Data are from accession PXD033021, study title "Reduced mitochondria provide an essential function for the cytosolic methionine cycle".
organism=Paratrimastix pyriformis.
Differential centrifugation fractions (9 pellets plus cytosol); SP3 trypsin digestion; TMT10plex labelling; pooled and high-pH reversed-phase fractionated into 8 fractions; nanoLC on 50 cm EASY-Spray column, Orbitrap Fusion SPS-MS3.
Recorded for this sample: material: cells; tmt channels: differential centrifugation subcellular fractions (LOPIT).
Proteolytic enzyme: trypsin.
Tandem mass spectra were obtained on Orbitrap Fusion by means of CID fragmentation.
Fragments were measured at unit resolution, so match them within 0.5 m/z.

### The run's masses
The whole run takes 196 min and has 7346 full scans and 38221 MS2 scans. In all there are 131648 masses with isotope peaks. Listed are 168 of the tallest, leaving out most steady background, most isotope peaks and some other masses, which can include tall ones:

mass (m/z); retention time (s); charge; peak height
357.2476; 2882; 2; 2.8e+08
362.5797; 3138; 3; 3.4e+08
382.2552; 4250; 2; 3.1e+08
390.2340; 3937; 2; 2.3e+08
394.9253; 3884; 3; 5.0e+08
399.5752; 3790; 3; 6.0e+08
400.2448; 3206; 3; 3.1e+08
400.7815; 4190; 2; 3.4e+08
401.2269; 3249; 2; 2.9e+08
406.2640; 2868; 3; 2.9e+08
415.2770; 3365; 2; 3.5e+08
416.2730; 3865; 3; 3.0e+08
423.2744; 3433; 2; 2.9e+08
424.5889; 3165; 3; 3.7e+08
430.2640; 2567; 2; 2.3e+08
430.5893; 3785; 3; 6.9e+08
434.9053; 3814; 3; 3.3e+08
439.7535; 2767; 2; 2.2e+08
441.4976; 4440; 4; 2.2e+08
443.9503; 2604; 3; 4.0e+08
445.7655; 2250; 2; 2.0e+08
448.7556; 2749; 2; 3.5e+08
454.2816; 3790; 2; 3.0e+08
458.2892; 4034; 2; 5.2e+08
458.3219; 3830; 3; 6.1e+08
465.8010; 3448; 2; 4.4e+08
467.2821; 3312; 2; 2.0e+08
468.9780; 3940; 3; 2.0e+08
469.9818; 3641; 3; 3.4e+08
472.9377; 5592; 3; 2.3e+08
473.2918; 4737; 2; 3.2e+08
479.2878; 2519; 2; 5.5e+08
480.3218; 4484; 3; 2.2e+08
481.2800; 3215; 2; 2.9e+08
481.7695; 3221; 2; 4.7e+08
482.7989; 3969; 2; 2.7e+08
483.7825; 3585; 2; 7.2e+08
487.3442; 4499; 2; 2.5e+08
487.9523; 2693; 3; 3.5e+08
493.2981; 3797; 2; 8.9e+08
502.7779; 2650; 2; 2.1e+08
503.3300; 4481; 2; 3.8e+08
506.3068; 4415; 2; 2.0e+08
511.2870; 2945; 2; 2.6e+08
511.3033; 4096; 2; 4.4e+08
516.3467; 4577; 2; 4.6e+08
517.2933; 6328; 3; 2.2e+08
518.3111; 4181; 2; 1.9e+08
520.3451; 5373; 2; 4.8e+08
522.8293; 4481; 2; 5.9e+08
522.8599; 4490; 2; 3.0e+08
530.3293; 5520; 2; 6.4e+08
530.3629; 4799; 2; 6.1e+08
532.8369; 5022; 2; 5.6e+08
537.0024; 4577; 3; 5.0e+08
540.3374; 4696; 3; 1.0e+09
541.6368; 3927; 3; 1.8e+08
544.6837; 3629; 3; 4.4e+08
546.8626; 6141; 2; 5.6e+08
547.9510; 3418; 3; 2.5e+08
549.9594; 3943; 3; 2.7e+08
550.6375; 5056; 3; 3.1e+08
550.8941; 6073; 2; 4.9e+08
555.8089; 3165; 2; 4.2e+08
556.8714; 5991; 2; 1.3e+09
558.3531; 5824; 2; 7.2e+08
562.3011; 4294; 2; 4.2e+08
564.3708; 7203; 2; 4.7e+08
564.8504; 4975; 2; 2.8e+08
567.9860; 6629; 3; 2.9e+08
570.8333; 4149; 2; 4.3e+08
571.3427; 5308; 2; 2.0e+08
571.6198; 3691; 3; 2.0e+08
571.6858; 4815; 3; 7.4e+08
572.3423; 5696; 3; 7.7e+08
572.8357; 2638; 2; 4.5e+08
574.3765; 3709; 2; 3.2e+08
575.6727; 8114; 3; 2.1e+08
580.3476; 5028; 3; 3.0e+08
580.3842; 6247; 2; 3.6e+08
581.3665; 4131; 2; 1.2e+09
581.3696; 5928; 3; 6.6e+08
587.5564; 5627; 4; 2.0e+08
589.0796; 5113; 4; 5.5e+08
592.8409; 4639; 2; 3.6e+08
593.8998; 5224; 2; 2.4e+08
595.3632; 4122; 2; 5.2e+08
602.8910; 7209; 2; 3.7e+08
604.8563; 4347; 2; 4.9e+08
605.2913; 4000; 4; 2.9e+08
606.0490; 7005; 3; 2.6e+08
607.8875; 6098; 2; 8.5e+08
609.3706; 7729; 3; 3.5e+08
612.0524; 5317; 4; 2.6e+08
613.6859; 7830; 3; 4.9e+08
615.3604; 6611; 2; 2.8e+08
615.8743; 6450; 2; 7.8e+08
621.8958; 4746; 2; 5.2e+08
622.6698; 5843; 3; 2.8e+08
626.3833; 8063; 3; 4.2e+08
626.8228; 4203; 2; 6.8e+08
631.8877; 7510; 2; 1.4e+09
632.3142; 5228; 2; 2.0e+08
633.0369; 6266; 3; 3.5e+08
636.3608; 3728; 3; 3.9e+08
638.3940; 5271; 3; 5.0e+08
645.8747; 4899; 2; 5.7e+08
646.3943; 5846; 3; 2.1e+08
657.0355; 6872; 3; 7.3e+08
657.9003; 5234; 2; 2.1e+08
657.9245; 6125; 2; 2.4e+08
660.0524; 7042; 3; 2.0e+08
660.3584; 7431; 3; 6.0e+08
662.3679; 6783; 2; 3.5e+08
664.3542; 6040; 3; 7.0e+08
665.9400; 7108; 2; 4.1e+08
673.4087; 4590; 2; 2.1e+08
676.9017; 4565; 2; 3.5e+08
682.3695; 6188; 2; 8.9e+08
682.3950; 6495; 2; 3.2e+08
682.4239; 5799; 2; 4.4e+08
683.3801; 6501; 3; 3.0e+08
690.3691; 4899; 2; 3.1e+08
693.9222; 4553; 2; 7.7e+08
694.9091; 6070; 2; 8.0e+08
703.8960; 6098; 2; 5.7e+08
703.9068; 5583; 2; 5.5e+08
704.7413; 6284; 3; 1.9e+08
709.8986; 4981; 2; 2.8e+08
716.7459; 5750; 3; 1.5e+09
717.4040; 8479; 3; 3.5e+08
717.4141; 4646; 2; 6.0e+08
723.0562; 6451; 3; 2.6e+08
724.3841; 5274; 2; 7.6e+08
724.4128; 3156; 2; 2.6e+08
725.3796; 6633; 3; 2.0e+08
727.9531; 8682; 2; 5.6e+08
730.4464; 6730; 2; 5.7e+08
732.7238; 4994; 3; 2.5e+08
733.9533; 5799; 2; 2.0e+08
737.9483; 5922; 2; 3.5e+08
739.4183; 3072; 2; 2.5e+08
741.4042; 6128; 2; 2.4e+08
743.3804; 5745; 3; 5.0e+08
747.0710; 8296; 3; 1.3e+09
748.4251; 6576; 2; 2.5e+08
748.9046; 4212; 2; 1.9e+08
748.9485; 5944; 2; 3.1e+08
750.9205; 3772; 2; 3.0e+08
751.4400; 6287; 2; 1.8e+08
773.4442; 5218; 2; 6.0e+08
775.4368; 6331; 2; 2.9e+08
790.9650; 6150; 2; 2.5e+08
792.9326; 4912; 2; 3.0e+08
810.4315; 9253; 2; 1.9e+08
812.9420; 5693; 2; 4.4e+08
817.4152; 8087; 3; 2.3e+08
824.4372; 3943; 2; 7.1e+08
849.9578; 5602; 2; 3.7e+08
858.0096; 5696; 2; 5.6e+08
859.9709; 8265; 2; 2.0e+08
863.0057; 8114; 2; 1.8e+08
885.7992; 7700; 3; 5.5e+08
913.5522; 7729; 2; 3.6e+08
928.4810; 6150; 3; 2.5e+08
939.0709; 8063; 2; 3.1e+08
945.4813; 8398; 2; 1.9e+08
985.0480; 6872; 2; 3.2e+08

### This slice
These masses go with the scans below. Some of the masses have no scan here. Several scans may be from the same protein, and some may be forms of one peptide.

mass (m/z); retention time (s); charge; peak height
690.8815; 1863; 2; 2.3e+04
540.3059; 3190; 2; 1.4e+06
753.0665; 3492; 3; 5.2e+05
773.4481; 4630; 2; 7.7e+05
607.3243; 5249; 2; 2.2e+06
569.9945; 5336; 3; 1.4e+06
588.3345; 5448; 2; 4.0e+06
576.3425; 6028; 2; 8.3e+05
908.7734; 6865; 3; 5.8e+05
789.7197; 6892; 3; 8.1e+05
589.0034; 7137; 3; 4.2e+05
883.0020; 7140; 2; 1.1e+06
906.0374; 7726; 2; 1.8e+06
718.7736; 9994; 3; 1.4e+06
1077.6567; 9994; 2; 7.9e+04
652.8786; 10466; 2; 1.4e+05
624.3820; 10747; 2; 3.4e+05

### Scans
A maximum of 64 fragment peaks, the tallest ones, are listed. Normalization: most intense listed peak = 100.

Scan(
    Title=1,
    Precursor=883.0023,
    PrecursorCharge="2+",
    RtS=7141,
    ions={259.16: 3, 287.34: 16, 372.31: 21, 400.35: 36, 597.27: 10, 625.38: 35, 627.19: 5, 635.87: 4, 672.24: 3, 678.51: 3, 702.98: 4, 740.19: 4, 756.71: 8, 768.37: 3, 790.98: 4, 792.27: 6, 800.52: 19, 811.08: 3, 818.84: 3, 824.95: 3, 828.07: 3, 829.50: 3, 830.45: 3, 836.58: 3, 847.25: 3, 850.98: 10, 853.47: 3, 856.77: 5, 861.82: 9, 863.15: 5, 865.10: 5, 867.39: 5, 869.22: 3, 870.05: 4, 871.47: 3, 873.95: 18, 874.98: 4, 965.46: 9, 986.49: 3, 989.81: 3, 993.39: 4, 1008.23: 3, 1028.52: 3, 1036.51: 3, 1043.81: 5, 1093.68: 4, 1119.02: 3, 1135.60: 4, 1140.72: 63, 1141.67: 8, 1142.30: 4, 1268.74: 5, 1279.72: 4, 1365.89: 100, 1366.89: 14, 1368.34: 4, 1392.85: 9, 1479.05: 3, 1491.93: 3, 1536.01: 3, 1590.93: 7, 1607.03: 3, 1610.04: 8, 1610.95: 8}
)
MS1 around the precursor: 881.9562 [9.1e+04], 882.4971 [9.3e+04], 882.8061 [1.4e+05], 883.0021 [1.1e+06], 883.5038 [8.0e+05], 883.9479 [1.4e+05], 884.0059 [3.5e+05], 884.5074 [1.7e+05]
Suggested sequence: [TMT6plex]-GLPQPGGEAGWLVVR
Reliability: 99%
From: RNase P protein subunit (PAPYR_6446, A0ABQ8UKT8)
Fragment ions: 800.52 -> y7, 1140.72 -> y11, 1268.74 -> y12, 1365.89 -> y13, 740.19 -> y14^2, 287.34 -> b1, 400.35 -> b2, 625.38 -> b4, 836.58 -> b7, 965.46 -> b8, 1036.51 -> b9, 1093.68 -> b10, 1279.72 -> b11, 1392.85 -> b12, 1491.93 -> b13, 1590.93 -> b14, 372.31 -> a2, 873.95 -> precursor-H2O^2, 1141.67 -> y11 13C, 1366.89 -> y13 13C

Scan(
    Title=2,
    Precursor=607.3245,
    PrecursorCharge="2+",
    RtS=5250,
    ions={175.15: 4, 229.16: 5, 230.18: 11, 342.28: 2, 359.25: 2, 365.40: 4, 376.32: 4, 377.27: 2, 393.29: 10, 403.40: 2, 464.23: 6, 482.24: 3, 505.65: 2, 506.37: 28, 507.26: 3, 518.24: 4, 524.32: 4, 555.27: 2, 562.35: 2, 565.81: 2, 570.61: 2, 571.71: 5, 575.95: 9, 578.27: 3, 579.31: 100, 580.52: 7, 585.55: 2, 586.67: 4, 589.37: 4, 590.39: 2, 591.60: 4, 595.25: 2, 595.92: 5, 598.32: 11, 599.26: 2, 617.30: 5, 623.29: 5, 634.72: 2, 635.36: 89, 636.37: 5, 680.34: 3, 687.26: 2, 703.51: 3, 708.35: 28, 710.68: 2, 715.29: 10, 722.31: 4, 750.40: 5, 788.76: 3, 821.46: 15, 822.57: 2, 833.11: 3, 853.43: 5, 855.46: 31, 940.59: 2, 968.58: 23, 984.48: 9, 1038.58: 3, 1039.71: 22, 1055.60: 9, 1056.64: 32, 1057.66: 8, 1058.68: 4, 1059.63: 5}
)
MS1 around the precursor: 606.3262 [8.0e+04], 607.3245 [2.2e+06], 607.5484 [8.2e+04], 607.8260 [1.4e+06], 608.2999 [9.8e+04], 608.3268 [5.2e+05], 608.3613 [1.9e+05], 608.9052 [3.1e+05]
Suggested sequence: [TMT6plex]-YADEFLAR
Reliability: 99%
From: Cilia- and flagella-associated protein 53 (PAPYR_8859, A0ABQ8UC68)
Fragment ions: 175.15 -> y1, 359.25 -> y3, 506.37 -> y4, 635.36 -> y5, 750.40 -> y6, 821.46 -> y7, 393.29 -> b1, 464.23 -> b2, 579.31 -> b3, 708.35 -> b4, 855.46 -> b5, 968.58 -> b6, 1039.71 -> b7, 229.16 -> y2-NH3, 342.28 -> y3-NH3, 617.30 -> y5-H2O, 365.40 -> a1, 680.34 -> a4, 940.59 -> a6, 598.32 -> precursor-H2O^2, 507.26 -> y4 13C, 636.37 -> y5 13C, 822.57 -> y7 13C

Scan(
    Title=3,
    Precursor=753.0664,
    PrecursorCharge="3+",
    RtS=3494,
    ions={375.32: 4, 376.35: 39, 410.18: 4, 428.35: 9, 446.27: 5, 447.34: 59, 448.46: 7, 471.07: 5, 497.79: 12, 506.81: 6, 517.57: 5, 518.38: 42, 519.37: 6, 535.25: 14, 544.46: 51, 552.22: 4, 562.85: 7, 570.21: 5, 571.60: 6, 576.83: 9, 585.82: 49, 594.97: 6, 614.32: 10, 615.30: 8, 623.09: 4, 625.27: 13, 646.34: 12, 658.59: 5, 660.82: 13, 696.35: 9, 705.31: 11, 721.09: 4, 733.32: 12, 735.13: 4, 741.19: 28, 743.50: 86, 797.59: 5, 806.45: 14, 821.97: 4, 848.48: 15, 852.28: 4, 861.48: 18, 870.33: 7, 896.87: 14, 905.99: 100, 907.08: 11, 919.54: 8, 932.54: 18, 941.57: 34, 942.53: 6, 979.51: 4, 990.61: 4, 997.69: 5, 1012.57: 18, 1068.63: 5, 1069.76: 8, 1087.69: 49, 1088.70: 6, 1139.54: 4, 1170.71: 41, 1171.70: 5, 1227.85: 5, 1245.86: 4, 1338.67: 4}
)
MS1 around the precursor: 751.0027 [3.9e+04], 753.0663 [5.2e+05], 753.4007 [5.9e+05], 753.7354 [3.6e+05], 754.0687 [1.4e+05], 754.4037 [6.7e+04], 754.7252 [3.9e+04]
Suggested sequence: [TMT6plex]-GQEAQPTAGTPAADSQAAK[TMT6plex]
Reliability: 99%
From: Myotubularin-related protein 2 (PAPYR_3456, A0ABQ8UMM0)
Fragment ions: 376.35 -> y1, 447.34 -> y2, 518.38 -> y3, 646.34 -> y4, 848.48 -> y6, 919.54 -> y7, 990.61 -> y8, 1087.69 -> y9, 544.46 -> y9^2, 594.97 -> y10^2, 1245.86 -> y11, 821.97 -> y15^2, 743.50 -> b5, 1012.57 -> b8, 1170.71 -> b10, 585.82 -> b10^2, 1338.67 -> b12, 705.31 -> b13^2, 806.45 -> b15^2, 905.99 -> b17^2, 614.32 -> y11-H2O^2, 576.83 -> b10-H2O^2, 660.82 -> b12-H2O^2, 696.35 -> b13-H2O^2, 797.59 -> b15-H2O^2, 861.48 -> b16-H2O^2, 932.54 -> b18-H2O^2, 535.25 -> b9^2 or y9-H2O^2, 941.57 -> b7 or b18^2, 448.46 -> y2 13C, 519.37 -> y3 13C, 1088.70 -> y9 13C

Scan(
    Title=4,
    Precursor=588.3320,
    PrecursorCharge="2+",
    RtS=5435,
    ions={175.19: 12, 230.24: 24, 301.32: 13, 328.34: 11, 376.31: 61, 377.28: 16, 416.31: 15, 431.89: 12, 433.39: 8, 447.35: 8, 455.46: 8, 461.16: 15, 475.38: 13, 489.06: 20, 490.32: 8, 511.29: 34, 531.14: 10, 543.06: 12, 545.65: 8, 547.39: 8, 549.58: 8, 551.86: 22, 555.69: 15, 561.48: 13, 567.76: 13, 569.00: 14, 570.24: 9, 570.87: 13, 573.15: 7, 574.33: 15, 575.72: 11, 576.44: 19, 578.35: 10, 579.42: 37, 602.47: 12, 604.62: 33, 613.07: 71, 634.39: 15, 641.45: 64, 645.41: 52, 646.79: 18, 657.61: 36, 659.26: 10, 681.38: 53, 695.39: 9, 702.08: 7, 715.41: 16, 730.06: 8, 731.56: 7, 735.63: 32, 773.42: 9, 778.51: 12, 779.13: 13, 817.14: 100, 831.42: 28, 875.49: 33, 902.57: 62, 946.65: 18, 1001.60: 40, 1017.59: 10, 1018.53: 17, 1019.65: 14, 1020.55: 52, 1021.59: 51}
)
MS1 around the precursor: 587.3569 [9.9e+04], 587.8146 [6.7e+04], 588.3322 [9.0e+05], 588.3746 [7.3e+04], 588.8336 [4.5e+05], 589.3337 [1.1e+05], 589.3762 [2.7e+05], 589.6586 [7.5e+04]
Suggested sequence: [TMT6plex]-AC[Carbamidomethyl]LAWAVR
Reliability: 99%
From: Myotubularin-related protein 2 (PAPYR_3456, A0ABQ8UMM0)
Fragment ions: 175.19 -> y1, 602.47 -> y5, 715.41 -> y6, 875.49 -> y7, 301.32 -> b1, 461.16 -> b2, 574.33 -> b3, 645.41 -> b4, 831.42 -> b5, 902.57 -> b6, 1001.60 -> b7, 433.39 -> a2, 579.42 -> precursor-H2O^2

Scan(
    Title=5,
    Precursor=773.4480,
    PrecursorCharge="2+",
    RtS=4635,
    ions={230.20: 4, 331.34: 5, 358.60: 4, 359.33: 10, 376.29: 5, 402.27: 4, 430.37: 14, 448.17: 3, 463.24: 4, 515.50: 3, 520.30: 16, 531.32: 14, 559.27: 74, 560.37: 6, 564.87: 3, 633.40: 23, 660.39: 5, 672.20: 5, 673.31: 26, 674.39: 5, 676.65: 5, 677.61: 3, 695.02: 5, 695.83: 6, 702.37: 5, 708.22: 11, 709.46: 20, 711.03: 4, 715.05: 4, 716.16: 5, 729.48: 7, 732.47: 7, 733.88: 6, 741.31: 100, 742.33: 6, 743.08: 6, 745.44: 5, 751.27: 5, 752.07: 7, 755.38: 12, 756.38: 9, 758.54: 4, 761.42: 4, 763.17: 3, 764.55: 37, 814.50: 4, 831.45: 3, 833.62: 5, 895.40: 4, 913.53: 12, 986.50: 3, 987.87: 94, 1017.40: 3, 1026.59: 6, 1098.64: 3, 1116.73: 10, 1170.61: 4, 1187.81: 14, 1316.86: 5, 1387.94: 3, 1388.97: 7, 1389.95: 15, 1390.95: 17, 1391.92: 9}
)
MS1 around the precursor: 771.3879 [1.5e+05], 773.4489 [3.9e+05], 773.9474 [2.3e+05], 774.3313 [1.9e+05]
Suggested sequence: [TMT6plex]-EAEPGTVLGSK[TMT6plex]
Reliability: 99%
From: Aminotransferase class V-fold PLP-dependent enzyme (PAPYR_5972, A0ABQ8UNI3)
Fragment ions: 376.29 -> y1, 463.24 -> y2, 520.30 -> y3, 633.40 -> y4, 732.47 -> y5, 833.62 -> y6, 987.87 -> y8, 1116.73 -> y9, 1187.81 -> y10, 359.33 -> b1, 430.37 -> b2, 559.27 -> b3, 814.50 -> b6, 913.53 -> b7, 1026.59 -> b8, 1098.64 -> y9-H2O, 895.40 -> b7-H2O, 331.34 -> a1, 402.27 -> a2, 531.32 -> a3, 764.55 -> precursor-H2O^2, 560.37 -> b3 13C

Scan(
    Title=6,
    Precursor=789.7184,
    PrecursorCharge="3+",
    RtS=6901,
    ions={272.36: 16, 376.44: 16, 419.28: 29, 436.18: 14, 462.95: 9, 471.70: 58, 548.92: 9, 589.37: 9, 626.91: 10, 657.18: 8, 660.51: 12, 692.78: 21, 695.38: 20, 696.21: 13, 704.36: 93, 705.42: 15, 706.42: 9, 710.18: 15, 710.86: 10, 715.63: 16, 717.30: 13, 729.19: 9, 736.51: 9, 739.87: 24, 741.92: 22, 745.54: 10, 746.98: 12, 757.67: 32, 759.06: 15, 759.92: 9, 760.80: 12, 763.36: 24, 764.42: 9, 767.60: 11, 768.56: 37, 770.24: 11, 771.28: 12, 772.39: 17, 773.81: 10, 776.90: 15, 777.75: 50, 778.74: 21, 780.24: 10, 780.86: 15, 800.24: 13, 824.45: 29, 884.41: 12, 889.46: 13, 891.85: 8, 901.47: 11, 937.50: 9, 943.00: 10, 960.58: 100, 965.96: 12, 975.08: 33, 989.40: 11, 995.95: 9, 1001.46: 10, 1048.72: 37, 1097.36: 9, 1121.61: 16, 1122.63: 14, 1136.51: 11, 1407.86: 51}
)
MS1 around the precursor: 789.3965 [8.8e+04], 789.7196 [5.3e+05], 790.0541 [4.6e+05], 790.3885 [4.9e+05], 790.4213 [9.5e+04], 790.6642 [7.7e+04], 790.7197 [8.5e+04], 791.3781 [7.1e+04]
Suggested sequence: [TMT6plex]-TGGSGAGATAPGGDGSLEEFFPR
Reliability: 99%
From: Myotubularin-related protein 2 (PAPYR_3456, A0ABQ8UMM0)
Fragment ions: 272.36 -> y2, 419.28 -> y3, 695.38 -> y5, 824.45 -> y6, 937.50 -> y7, 1407.86 -> y13, 704.36 -> y13^2, 739.87 -> y14^2, 589.37 -> b5, 660.51 -> b6, 717.30 -> b7, 889.46 -> b9, 960.58 -> b10, 772.39 -> b17^2, 901.47 -> b19^2, 975.08 -> b20^2, 1048.72 -> b21^2, 1097.36 -> b22^2, 548.92 -> b12-H2O^2, 965.96 -> b20-H2O^2

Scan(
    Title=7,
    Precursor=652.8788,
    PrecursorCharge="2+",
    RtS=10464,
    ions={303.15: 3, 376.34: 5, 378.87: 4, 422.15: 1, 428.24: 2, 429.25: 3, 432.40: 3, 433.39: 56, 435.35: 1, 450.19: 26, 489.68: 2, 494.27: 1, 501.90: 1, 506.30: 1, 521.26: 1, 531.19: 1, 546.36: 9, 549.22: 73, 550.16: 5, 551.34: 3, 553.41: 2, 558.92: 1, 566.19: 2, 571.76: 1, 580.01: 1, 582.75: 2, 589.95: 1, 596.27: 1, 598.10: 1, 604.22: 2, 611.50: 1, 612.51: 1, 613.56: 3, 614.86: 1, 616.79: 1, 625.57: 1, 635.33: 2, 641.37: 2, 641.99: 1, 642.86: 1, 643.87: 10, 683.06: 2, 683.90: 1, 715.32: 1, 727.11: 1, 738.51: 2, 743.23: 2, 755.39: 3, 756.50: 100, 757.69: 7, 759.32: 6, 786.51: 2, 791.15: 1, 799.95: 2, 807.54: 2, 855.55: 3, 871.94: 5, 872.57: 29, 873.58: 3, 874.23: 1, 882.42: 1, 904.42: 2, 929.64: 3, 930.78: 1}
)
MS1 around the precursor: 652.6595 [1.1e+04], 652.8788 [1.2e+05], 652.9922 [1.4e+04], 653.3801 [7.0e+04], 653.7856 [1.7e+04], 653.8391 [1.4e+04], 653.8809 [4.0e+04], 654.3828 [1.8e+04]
Suggested sequence: [Acetyl]-MEFVPLLGK[TMT6plex]
Reliability: 95%
From: non-specific serine/threonine protein kinase (PAPYR_712, A0ABQ8UUA2)
Fragment ions: 376.34 -> y1, 433.39 -> y2, 546.36 -> y3, 756.50 -> y5, 378.87 -> y5^2, 303.15 -> b2, 450.19 -> b3, 549.22 -> b4, 759.32 -> b6, 872.57 -> b7, 929.64 -> b8, 643.87 -> precursor-H2O^2, 550.16 -> b4 13C, 757.69 -> y5 13C, 873.58 -> b7 13C, 930.78 -> b8 13C

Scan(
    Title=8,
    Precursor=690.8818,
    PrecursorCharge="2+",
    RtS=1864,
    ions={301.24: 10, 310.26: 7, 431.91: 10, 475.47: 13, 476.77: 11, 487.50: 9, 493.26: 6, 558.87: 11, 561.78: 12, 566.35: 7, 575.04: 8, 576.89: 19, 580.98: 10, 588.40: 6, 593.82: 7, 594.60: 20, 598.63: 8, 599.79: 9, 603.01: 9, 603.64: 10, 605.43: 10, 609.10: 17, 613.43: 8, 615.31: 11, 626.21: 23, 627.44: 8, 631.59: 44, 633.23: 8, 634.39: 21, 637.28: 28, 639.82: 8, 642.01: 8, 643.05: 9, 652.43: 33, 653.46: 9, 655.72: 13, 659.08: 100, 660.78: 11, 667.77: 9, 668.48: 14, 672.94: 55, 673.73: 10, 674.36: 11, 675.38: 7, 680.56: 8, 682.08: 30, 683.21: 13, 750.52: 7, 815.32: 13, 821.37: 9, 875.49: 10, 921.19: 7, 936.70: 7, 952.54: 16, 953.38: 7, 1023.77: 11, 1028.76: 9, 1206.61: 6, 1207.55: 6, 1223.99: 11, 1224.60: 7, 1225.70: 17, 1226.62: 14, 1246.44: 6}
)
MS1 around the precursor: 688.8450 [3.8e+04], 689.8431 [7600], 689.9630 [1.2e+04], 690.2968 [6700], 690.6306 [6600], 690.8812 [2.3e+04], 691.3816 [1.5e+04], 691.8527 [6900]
Suggested sequence: [TMT6plex]-AGAHAIAQQER
Reliability: 99%
From: RNase P protein subunit (PAPYR_6446, A0ABQ8UKT8)
Fragment ions: 631.59 -> y5, 815.32 -> y7, 952.54 -> y8, 476.77 -> y8^2, 1023.77 -> y9, 301.24 -> b1, 566.35 -> b4, 637.28 -> b5, 750.52 -> b6, 821.37 -> b7, 475.47 -> b8^2, 1206.61 -> b10, 613.43 -> y5-H2O, 682.08 -> precursor-H2O^2, 953.38 -> y8 13C

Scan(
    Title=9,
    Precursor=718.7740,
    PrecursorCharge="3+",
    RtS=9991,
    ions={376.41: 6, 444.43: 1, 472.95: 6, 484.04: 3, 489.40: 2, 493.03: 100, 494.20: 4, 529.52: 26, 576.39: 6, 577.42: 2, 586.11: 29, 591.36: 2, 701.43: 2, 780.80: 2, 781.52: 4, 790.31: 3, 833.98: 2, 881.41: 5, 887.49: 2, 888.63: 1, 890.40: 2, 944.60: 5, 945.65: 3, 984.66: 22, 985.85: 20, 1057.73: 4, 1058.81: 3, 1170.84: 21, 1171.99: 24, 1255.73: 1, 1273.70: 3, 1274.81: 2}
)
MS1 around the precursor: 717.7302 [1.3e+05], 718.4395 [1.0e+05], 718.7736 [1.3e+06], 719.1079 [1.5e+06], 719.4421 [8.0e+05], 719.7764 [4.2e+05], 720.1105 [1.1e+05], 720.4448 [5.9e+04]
Suggested sequence: [TMT6plex]-ELTLEELLPPTLSLK[TMT6plex]
Reliability: 99%
From: Myotubularin-related protein 2 (PAPYR_3456, A0ABQ8UMM0)
Fragment ions: 376.41 -> y1, 489.40 -> y2, 576.39 -> y3, 984.66 -> y7, 493.03 -> y7^2, 944.60 -> b6, 472.95 -> b6^2, 1057.73 -> b7, 529.52 -> b7^2, 1170.84 -> b8, 586.11 -> b8^2, 484.04 -> y7-H2O^2, 577.42 -> y3 13C, 945.65 -> b6 13C, 1058.81 -> b7 13C

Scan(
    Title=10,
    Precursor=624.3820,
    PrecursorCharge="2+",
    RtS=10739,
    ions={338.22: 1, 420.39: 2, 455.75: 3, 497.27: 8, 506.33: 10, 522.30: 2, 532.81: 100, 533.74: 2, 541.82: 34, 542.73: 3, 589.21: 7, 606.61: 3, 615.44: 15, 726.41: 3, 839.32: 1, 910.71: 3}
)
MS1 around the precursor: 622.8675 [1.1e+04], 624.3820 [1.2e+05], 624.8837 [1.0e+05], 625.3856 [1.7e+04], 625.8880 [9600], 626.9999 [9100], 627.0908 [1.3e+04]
Suggested sequence: [TMT6plex]-AGALAILATAF
Reliability: 90%
From: Myotubularin-related protein 2 (PAPYR_3456, A0ABQ8UMM0)
Fragment ions: 338.22 -> y3, 522.30 -> y5, 726.41 -> b6, 910.71 -> b8, 615.44 -> precursor-H2O^2

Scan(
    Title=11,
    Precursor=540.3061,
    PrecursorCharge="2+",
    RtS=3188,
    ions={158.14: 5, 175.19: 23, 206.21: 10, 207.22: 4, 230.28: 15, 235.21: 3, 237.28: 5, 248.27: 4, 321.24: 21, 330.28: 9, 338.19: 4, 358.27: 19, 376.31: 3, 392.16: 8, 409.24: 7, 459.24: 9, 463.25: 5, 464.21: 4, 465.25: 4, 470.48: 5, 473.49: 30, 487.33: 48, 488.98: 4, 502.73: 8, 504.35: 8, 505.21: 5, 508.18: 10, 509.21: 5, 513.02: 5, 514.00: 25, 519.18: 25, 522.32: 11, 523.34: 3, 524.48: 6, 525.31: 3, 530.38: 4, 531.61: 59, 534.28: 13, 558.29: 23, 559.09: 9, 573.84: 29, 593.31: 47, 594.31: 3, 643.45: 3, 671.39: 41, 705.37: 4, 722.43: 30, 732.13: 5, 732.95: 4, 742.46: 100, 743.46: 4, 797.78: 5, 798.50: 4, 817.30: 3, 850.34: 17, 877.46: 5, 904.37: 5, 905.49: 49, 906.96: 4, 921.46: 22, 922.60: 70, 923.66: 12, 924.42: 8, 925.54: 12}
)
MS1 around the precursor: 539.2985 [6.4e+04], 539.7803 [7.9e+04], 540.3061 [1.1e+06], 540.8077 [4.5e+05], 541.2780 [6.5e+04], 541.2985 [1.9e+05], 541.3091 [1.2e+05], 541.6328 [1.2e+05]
Suggested sequence: [TMT6plex]-QEALAYR
Reliability: 99%
From: Cilia- and flagella-associated protein 53 (PAPYR_8859, A0ABQ8UC68)
Fragment ions: 175.19 -> y1, 338.19 -> y2, 409.24 -> y3, 522.32 -> y4, 593.31 -> y5, 722.43 -> y6, 358.27 -> b1, 487.33 -> b2, 558.29 -> b3, 671.39 -> b4, 742.46 -> b5, 905.49 -> b6, 158.14 -> y1-NH3, 321.24 -> y2-NH3, 392.16 -> y3-NH3, 504.35 -> y4-H2O, 705.37 -> y6-NH3, 330.28 -> a1, 459.24 -> a2, 530.38 -> a3, 643.45 -> a4, 531.61 -> precursor-H2O^2, 523.34 -> y4 13C, 594.31 -> y5 13C, 743.46 -> b5 13C

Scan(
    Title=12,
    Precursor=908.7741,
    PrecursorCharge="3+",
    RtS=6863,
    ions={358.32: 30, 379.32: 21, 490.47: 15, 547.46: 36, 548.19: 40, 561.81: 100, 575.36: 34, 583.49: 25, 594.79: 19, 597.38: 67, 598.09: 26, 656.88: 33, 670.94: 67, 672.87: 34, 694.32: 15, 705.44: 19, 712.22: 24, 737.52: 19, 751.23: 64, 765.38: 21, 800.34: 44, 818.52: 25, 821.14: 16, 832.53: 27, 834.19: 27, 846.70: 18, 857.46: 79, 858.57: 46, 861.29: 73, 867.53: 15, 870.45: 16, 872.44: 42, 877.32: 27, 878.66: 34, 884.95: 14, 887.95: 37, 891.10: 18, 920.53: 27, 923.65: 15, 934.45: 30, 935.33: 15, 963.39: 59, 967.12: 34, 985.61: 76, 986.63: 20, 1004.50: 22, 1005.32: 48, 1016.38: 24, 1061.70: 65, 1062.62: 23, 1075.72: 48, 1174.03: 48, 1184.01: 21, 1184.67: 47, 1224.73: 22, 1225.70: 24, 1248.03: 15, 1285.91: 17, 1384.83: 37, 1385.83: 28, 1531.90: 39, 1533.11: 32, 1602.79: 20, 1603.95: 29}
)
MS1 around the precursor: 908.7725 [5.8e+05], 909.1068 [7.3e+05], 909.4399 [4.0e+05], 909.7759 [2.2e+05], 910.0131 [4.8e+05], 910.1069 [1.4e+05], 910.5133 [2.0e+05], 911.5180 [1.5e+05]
Suggested sequence: [TMT6plex]-QPAGEC[Carbamidomethyl]LHAFC[Carbamidomethyl]YGFGPQPVFGR
Reliability: 99%
From: Myotubularin-related protein 2 (PAPYR_3456, A0ABQ8UMM0)
Fragment ions: 379.32 -> y3, 575.36 -> y5, 800.34 -> y7, 857.46 -> y8, 1004.50 -> y9, 1061.70 -> y10, 1224.73 -> y11, 1384.83 -> y12, 1531.90 -> y13, 1602.79 -> y14, 870.45 -> y15^2, 1184.01 -> y21^2, 358.32 -> b1, 583.49 -> b4, 712.22 -> b5, 872.44 -> b6, 985.61 -> b7, 561.81 -> b8^2, 597.38 -> b9^2, 670.94 -> b10^2, 751.23 -> b11^2, 832.53 -> b12^2, 861.29 -> b13^2, 934.45 -> b14^2, 963.39 -> b15^2, 1075.72 -> b17^2, 1174.03 -> b19^2, 694.32 -> b5-H2O, 858.57 -> y8 13C, 1062.62 -> y10 13C, 1385.83 -> y12 13C

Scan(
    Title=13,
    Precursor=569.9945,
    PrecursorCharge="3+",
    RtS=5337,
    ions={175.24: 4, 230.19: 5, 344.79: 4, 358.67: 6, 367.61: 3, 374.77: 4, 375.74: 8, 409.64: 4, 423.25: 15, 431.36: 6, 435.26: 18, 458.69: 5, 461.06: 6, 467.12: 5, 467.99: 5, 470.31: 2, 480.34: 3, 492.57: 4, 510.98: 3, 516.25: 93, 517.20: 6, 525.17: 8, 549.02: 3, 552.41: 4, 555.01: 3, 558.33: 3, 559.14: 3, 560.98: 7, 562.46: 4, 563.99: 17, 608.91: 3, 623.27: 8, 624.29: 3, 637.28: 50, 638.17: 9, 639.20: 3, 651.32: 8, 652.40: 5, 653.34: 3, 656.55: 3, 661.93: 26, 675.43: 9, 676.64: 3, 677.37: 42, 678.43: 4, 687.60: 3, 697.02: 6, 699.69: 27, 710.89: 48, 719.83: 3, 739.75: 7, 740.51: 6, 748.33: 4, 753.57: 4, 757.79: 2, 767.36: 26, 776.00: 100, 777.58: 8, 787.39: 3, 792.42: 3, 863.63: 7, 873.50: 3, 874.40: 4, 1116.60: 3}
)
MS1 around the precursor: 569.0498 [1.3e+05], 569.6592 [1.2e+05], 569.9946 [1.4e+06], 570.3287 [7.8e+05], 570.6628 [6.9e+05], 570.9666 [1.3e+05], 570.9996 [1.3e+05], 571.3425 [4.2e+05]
Suggested sequence: [TMT6plex]-EK[TMT6plex]EADLEFLR
Reliability: 99%
From: Cilia- and flagella-associated protein 53 (PAPYR_8859, A0ABQ8UC68)
Fragment ions: 175.24 -> y1, 435.26 -> y3, 677.37 -> y5, 792.42 -> y6, 675.43 -> y9^2, 516.25 -> b5^2, 637.28 -> b7^2, 710.89 -> b8^2, 767.36 -> b9^2, 423.25 -> b3^2 or y7-H2O^2, 678.43 -> y5 13C

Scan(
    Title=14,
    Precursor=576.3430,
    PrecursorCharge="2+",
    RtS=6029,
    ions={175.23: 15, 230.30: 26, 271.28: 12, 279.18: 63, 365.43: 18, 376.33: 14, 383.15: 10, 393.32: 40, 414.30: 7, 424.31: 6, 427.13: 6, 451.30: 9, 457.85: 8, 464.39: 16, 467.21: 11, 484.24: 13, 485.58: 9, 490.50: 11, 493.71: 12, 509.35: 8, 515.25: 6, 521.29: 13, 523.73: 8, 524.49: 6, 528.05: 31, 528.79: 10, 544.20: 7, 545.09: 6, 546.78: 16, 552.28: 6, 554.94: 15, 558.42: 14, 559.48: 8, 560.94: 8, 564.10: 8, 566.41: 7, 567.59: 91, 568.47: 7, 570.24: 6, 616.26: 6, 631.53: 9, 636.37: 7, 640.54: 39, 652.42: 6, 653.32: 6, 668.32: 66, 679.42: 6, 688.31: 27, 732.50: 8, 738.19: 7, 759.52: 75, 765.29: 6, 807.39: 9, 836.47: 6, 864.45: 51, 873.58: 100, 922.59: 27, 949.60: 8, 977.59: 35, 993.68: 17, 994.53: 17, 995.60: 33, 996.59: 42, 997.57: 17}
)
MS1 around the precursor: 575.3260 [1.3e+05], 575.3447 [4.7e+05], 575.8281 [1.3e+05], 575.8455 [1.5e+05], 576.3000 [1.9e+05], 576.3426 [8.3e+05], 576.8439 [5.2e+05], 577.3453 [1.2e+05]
Suggested sequence: [TMT6plex]-YAGFPVLR
Reliability: 99%
From: Aminotransferase class V-fold PLP-dependent enzyme (PAPYR_5972, A0ABQ8UNI3)
Fragment ions: 175.23 -> y1, 484.24 -> y4, 631.53 -> y5, 688.31 -> y6, 759.52 -> y7, 393.32 -> b1, 464.39 -> b2, 521.29 -> b3, 668.32 -> b4, 765.29 -> b5, 864.45 -> b6, 977.59 -> b7, 271.28 -> y2-NH3, 365.43 -> a1, 836.47 -> a6, 567.59 -> precursor-H2O^2

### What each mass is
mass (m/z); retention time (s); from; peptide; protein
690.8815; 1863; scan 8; [TMT6plex]-AGAHAIAQQER; RNase P protein subunit (A0ABQ8UKT8)
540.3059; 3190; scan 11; [TMT6plex]-QEALAYR; Cilia- and flagella-associated protein 53 (A0ABQ8UC68)
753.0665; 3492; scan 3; [TMT6plex]-GQEAQPTAGTPAADSQAAK[TMT6plex]; Myotubularin-related protein 2 (A0ABQ8UMM0)
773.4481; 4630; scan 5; [TMT6plex]-EAEPGTVLGSK[TMT6plex]; Aminotransferase class V-fold PLP-dependent enzyme (A0ABQ8UNI3)
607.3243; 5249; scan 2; [TMT6plex]-YADEFLAR; Cilia- and flagella-associated protein 53 (A0ABQ8UC68)
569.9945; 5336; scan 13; [TMT6plex]-EK[TMT6plex]EADLEFLR; Cilia- and flagella-associated protein 53 (A0ABQ8UC68)
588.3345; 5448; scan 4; [TMT6plex]-AC[Carbamidomethyl]LAWAVR; Myotubularin-related protein 2 (A0ABQ8UMM0)
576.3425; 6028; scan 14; [TMT6plex]-YAGFPVLR; Aminotransferase class V-fold PLP-dependent enzyme (A0ABQ8UNI3)
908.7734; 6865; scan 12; [TMT6plex]-QPAGEC[Carbamidomethyl]LHAFC[Carbamidomethyl]YGFGPQPVFGR; Myotubularin-related protein 2 (A0ABQ8UMM0)
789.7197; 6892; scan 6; [TMT6plex]-TGGSGAGATAPGGDGSLEEFFPR; Myotubularin-related protein 2 (A0ABQ8UMM0)
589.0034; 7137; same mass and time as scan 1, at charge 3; [TMT6plex]-GLPQPGGEAGWLVVR; RNase P protein subunit (A0ABQ8UKT8)
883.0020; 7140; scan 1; [TMT6plex]-GLPQPGGEAGWLVVR; RNase P protein subunit (A0ABQ8UKT8)
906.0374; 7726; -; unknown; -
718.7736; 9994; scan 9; [TMT6plex]-ELTLEELLPPTLSLK[TMT6plex]; Myotubularin-related protein 2 (A0ABQ8UMM0)
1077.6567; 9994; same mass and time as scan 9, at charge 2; [TMT6plex]-ELTLEELLPPTLSLK[TMT6plex]; Myotubularin-related protein 2 (A0ABQ8UMM0)
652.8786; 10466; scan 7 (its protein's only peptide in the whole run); [Acetyl]-MEFVPLLGK[TMT6plex]; non-specific serine/threonine protein kinase (A0ABQ8UUA2) (rests on one peptide)
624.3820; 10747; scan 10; [TMT6plex]-AGALAILATAF; Myotubularin-related protein 2 (A0ABQ8UMM0)

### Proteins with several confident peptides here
- Scans 1 and 8: 2 peptides of RNase P protein subunit (PAPYR_6446, A0ABQ8UKT8). These scans cover residues 807-817 and 1056-1070 of its 1262 residues.
- Scans 2, 11 and 13: 3 peptides of Cilia- and flagella-associated protein 53 (PAPYR_8859, A0ABQ8UC68). These scans cover residues 77-84, 271-280 and 302-308 of its 592 residues.
- Scans 3, 4, 6, 9, 10 and 12: 6 peptides of Myotubularin-related protein 2 (PAPYR_3456, A0ABQ8UMM0). These scans cover residues 1008-1022, 1263-1281, 1833-1854, 1999-2021, 2212-2219 and 2632-2642 of its 3342 residues.
- Scans 5 and 14: 2 peptides of Aminotransferase class V-fold PLP-dependent enzyme (PAPYR_5972, A0ABQ8UNI3). These scans cover residues 574-581 and 706-716 of its 754 residues.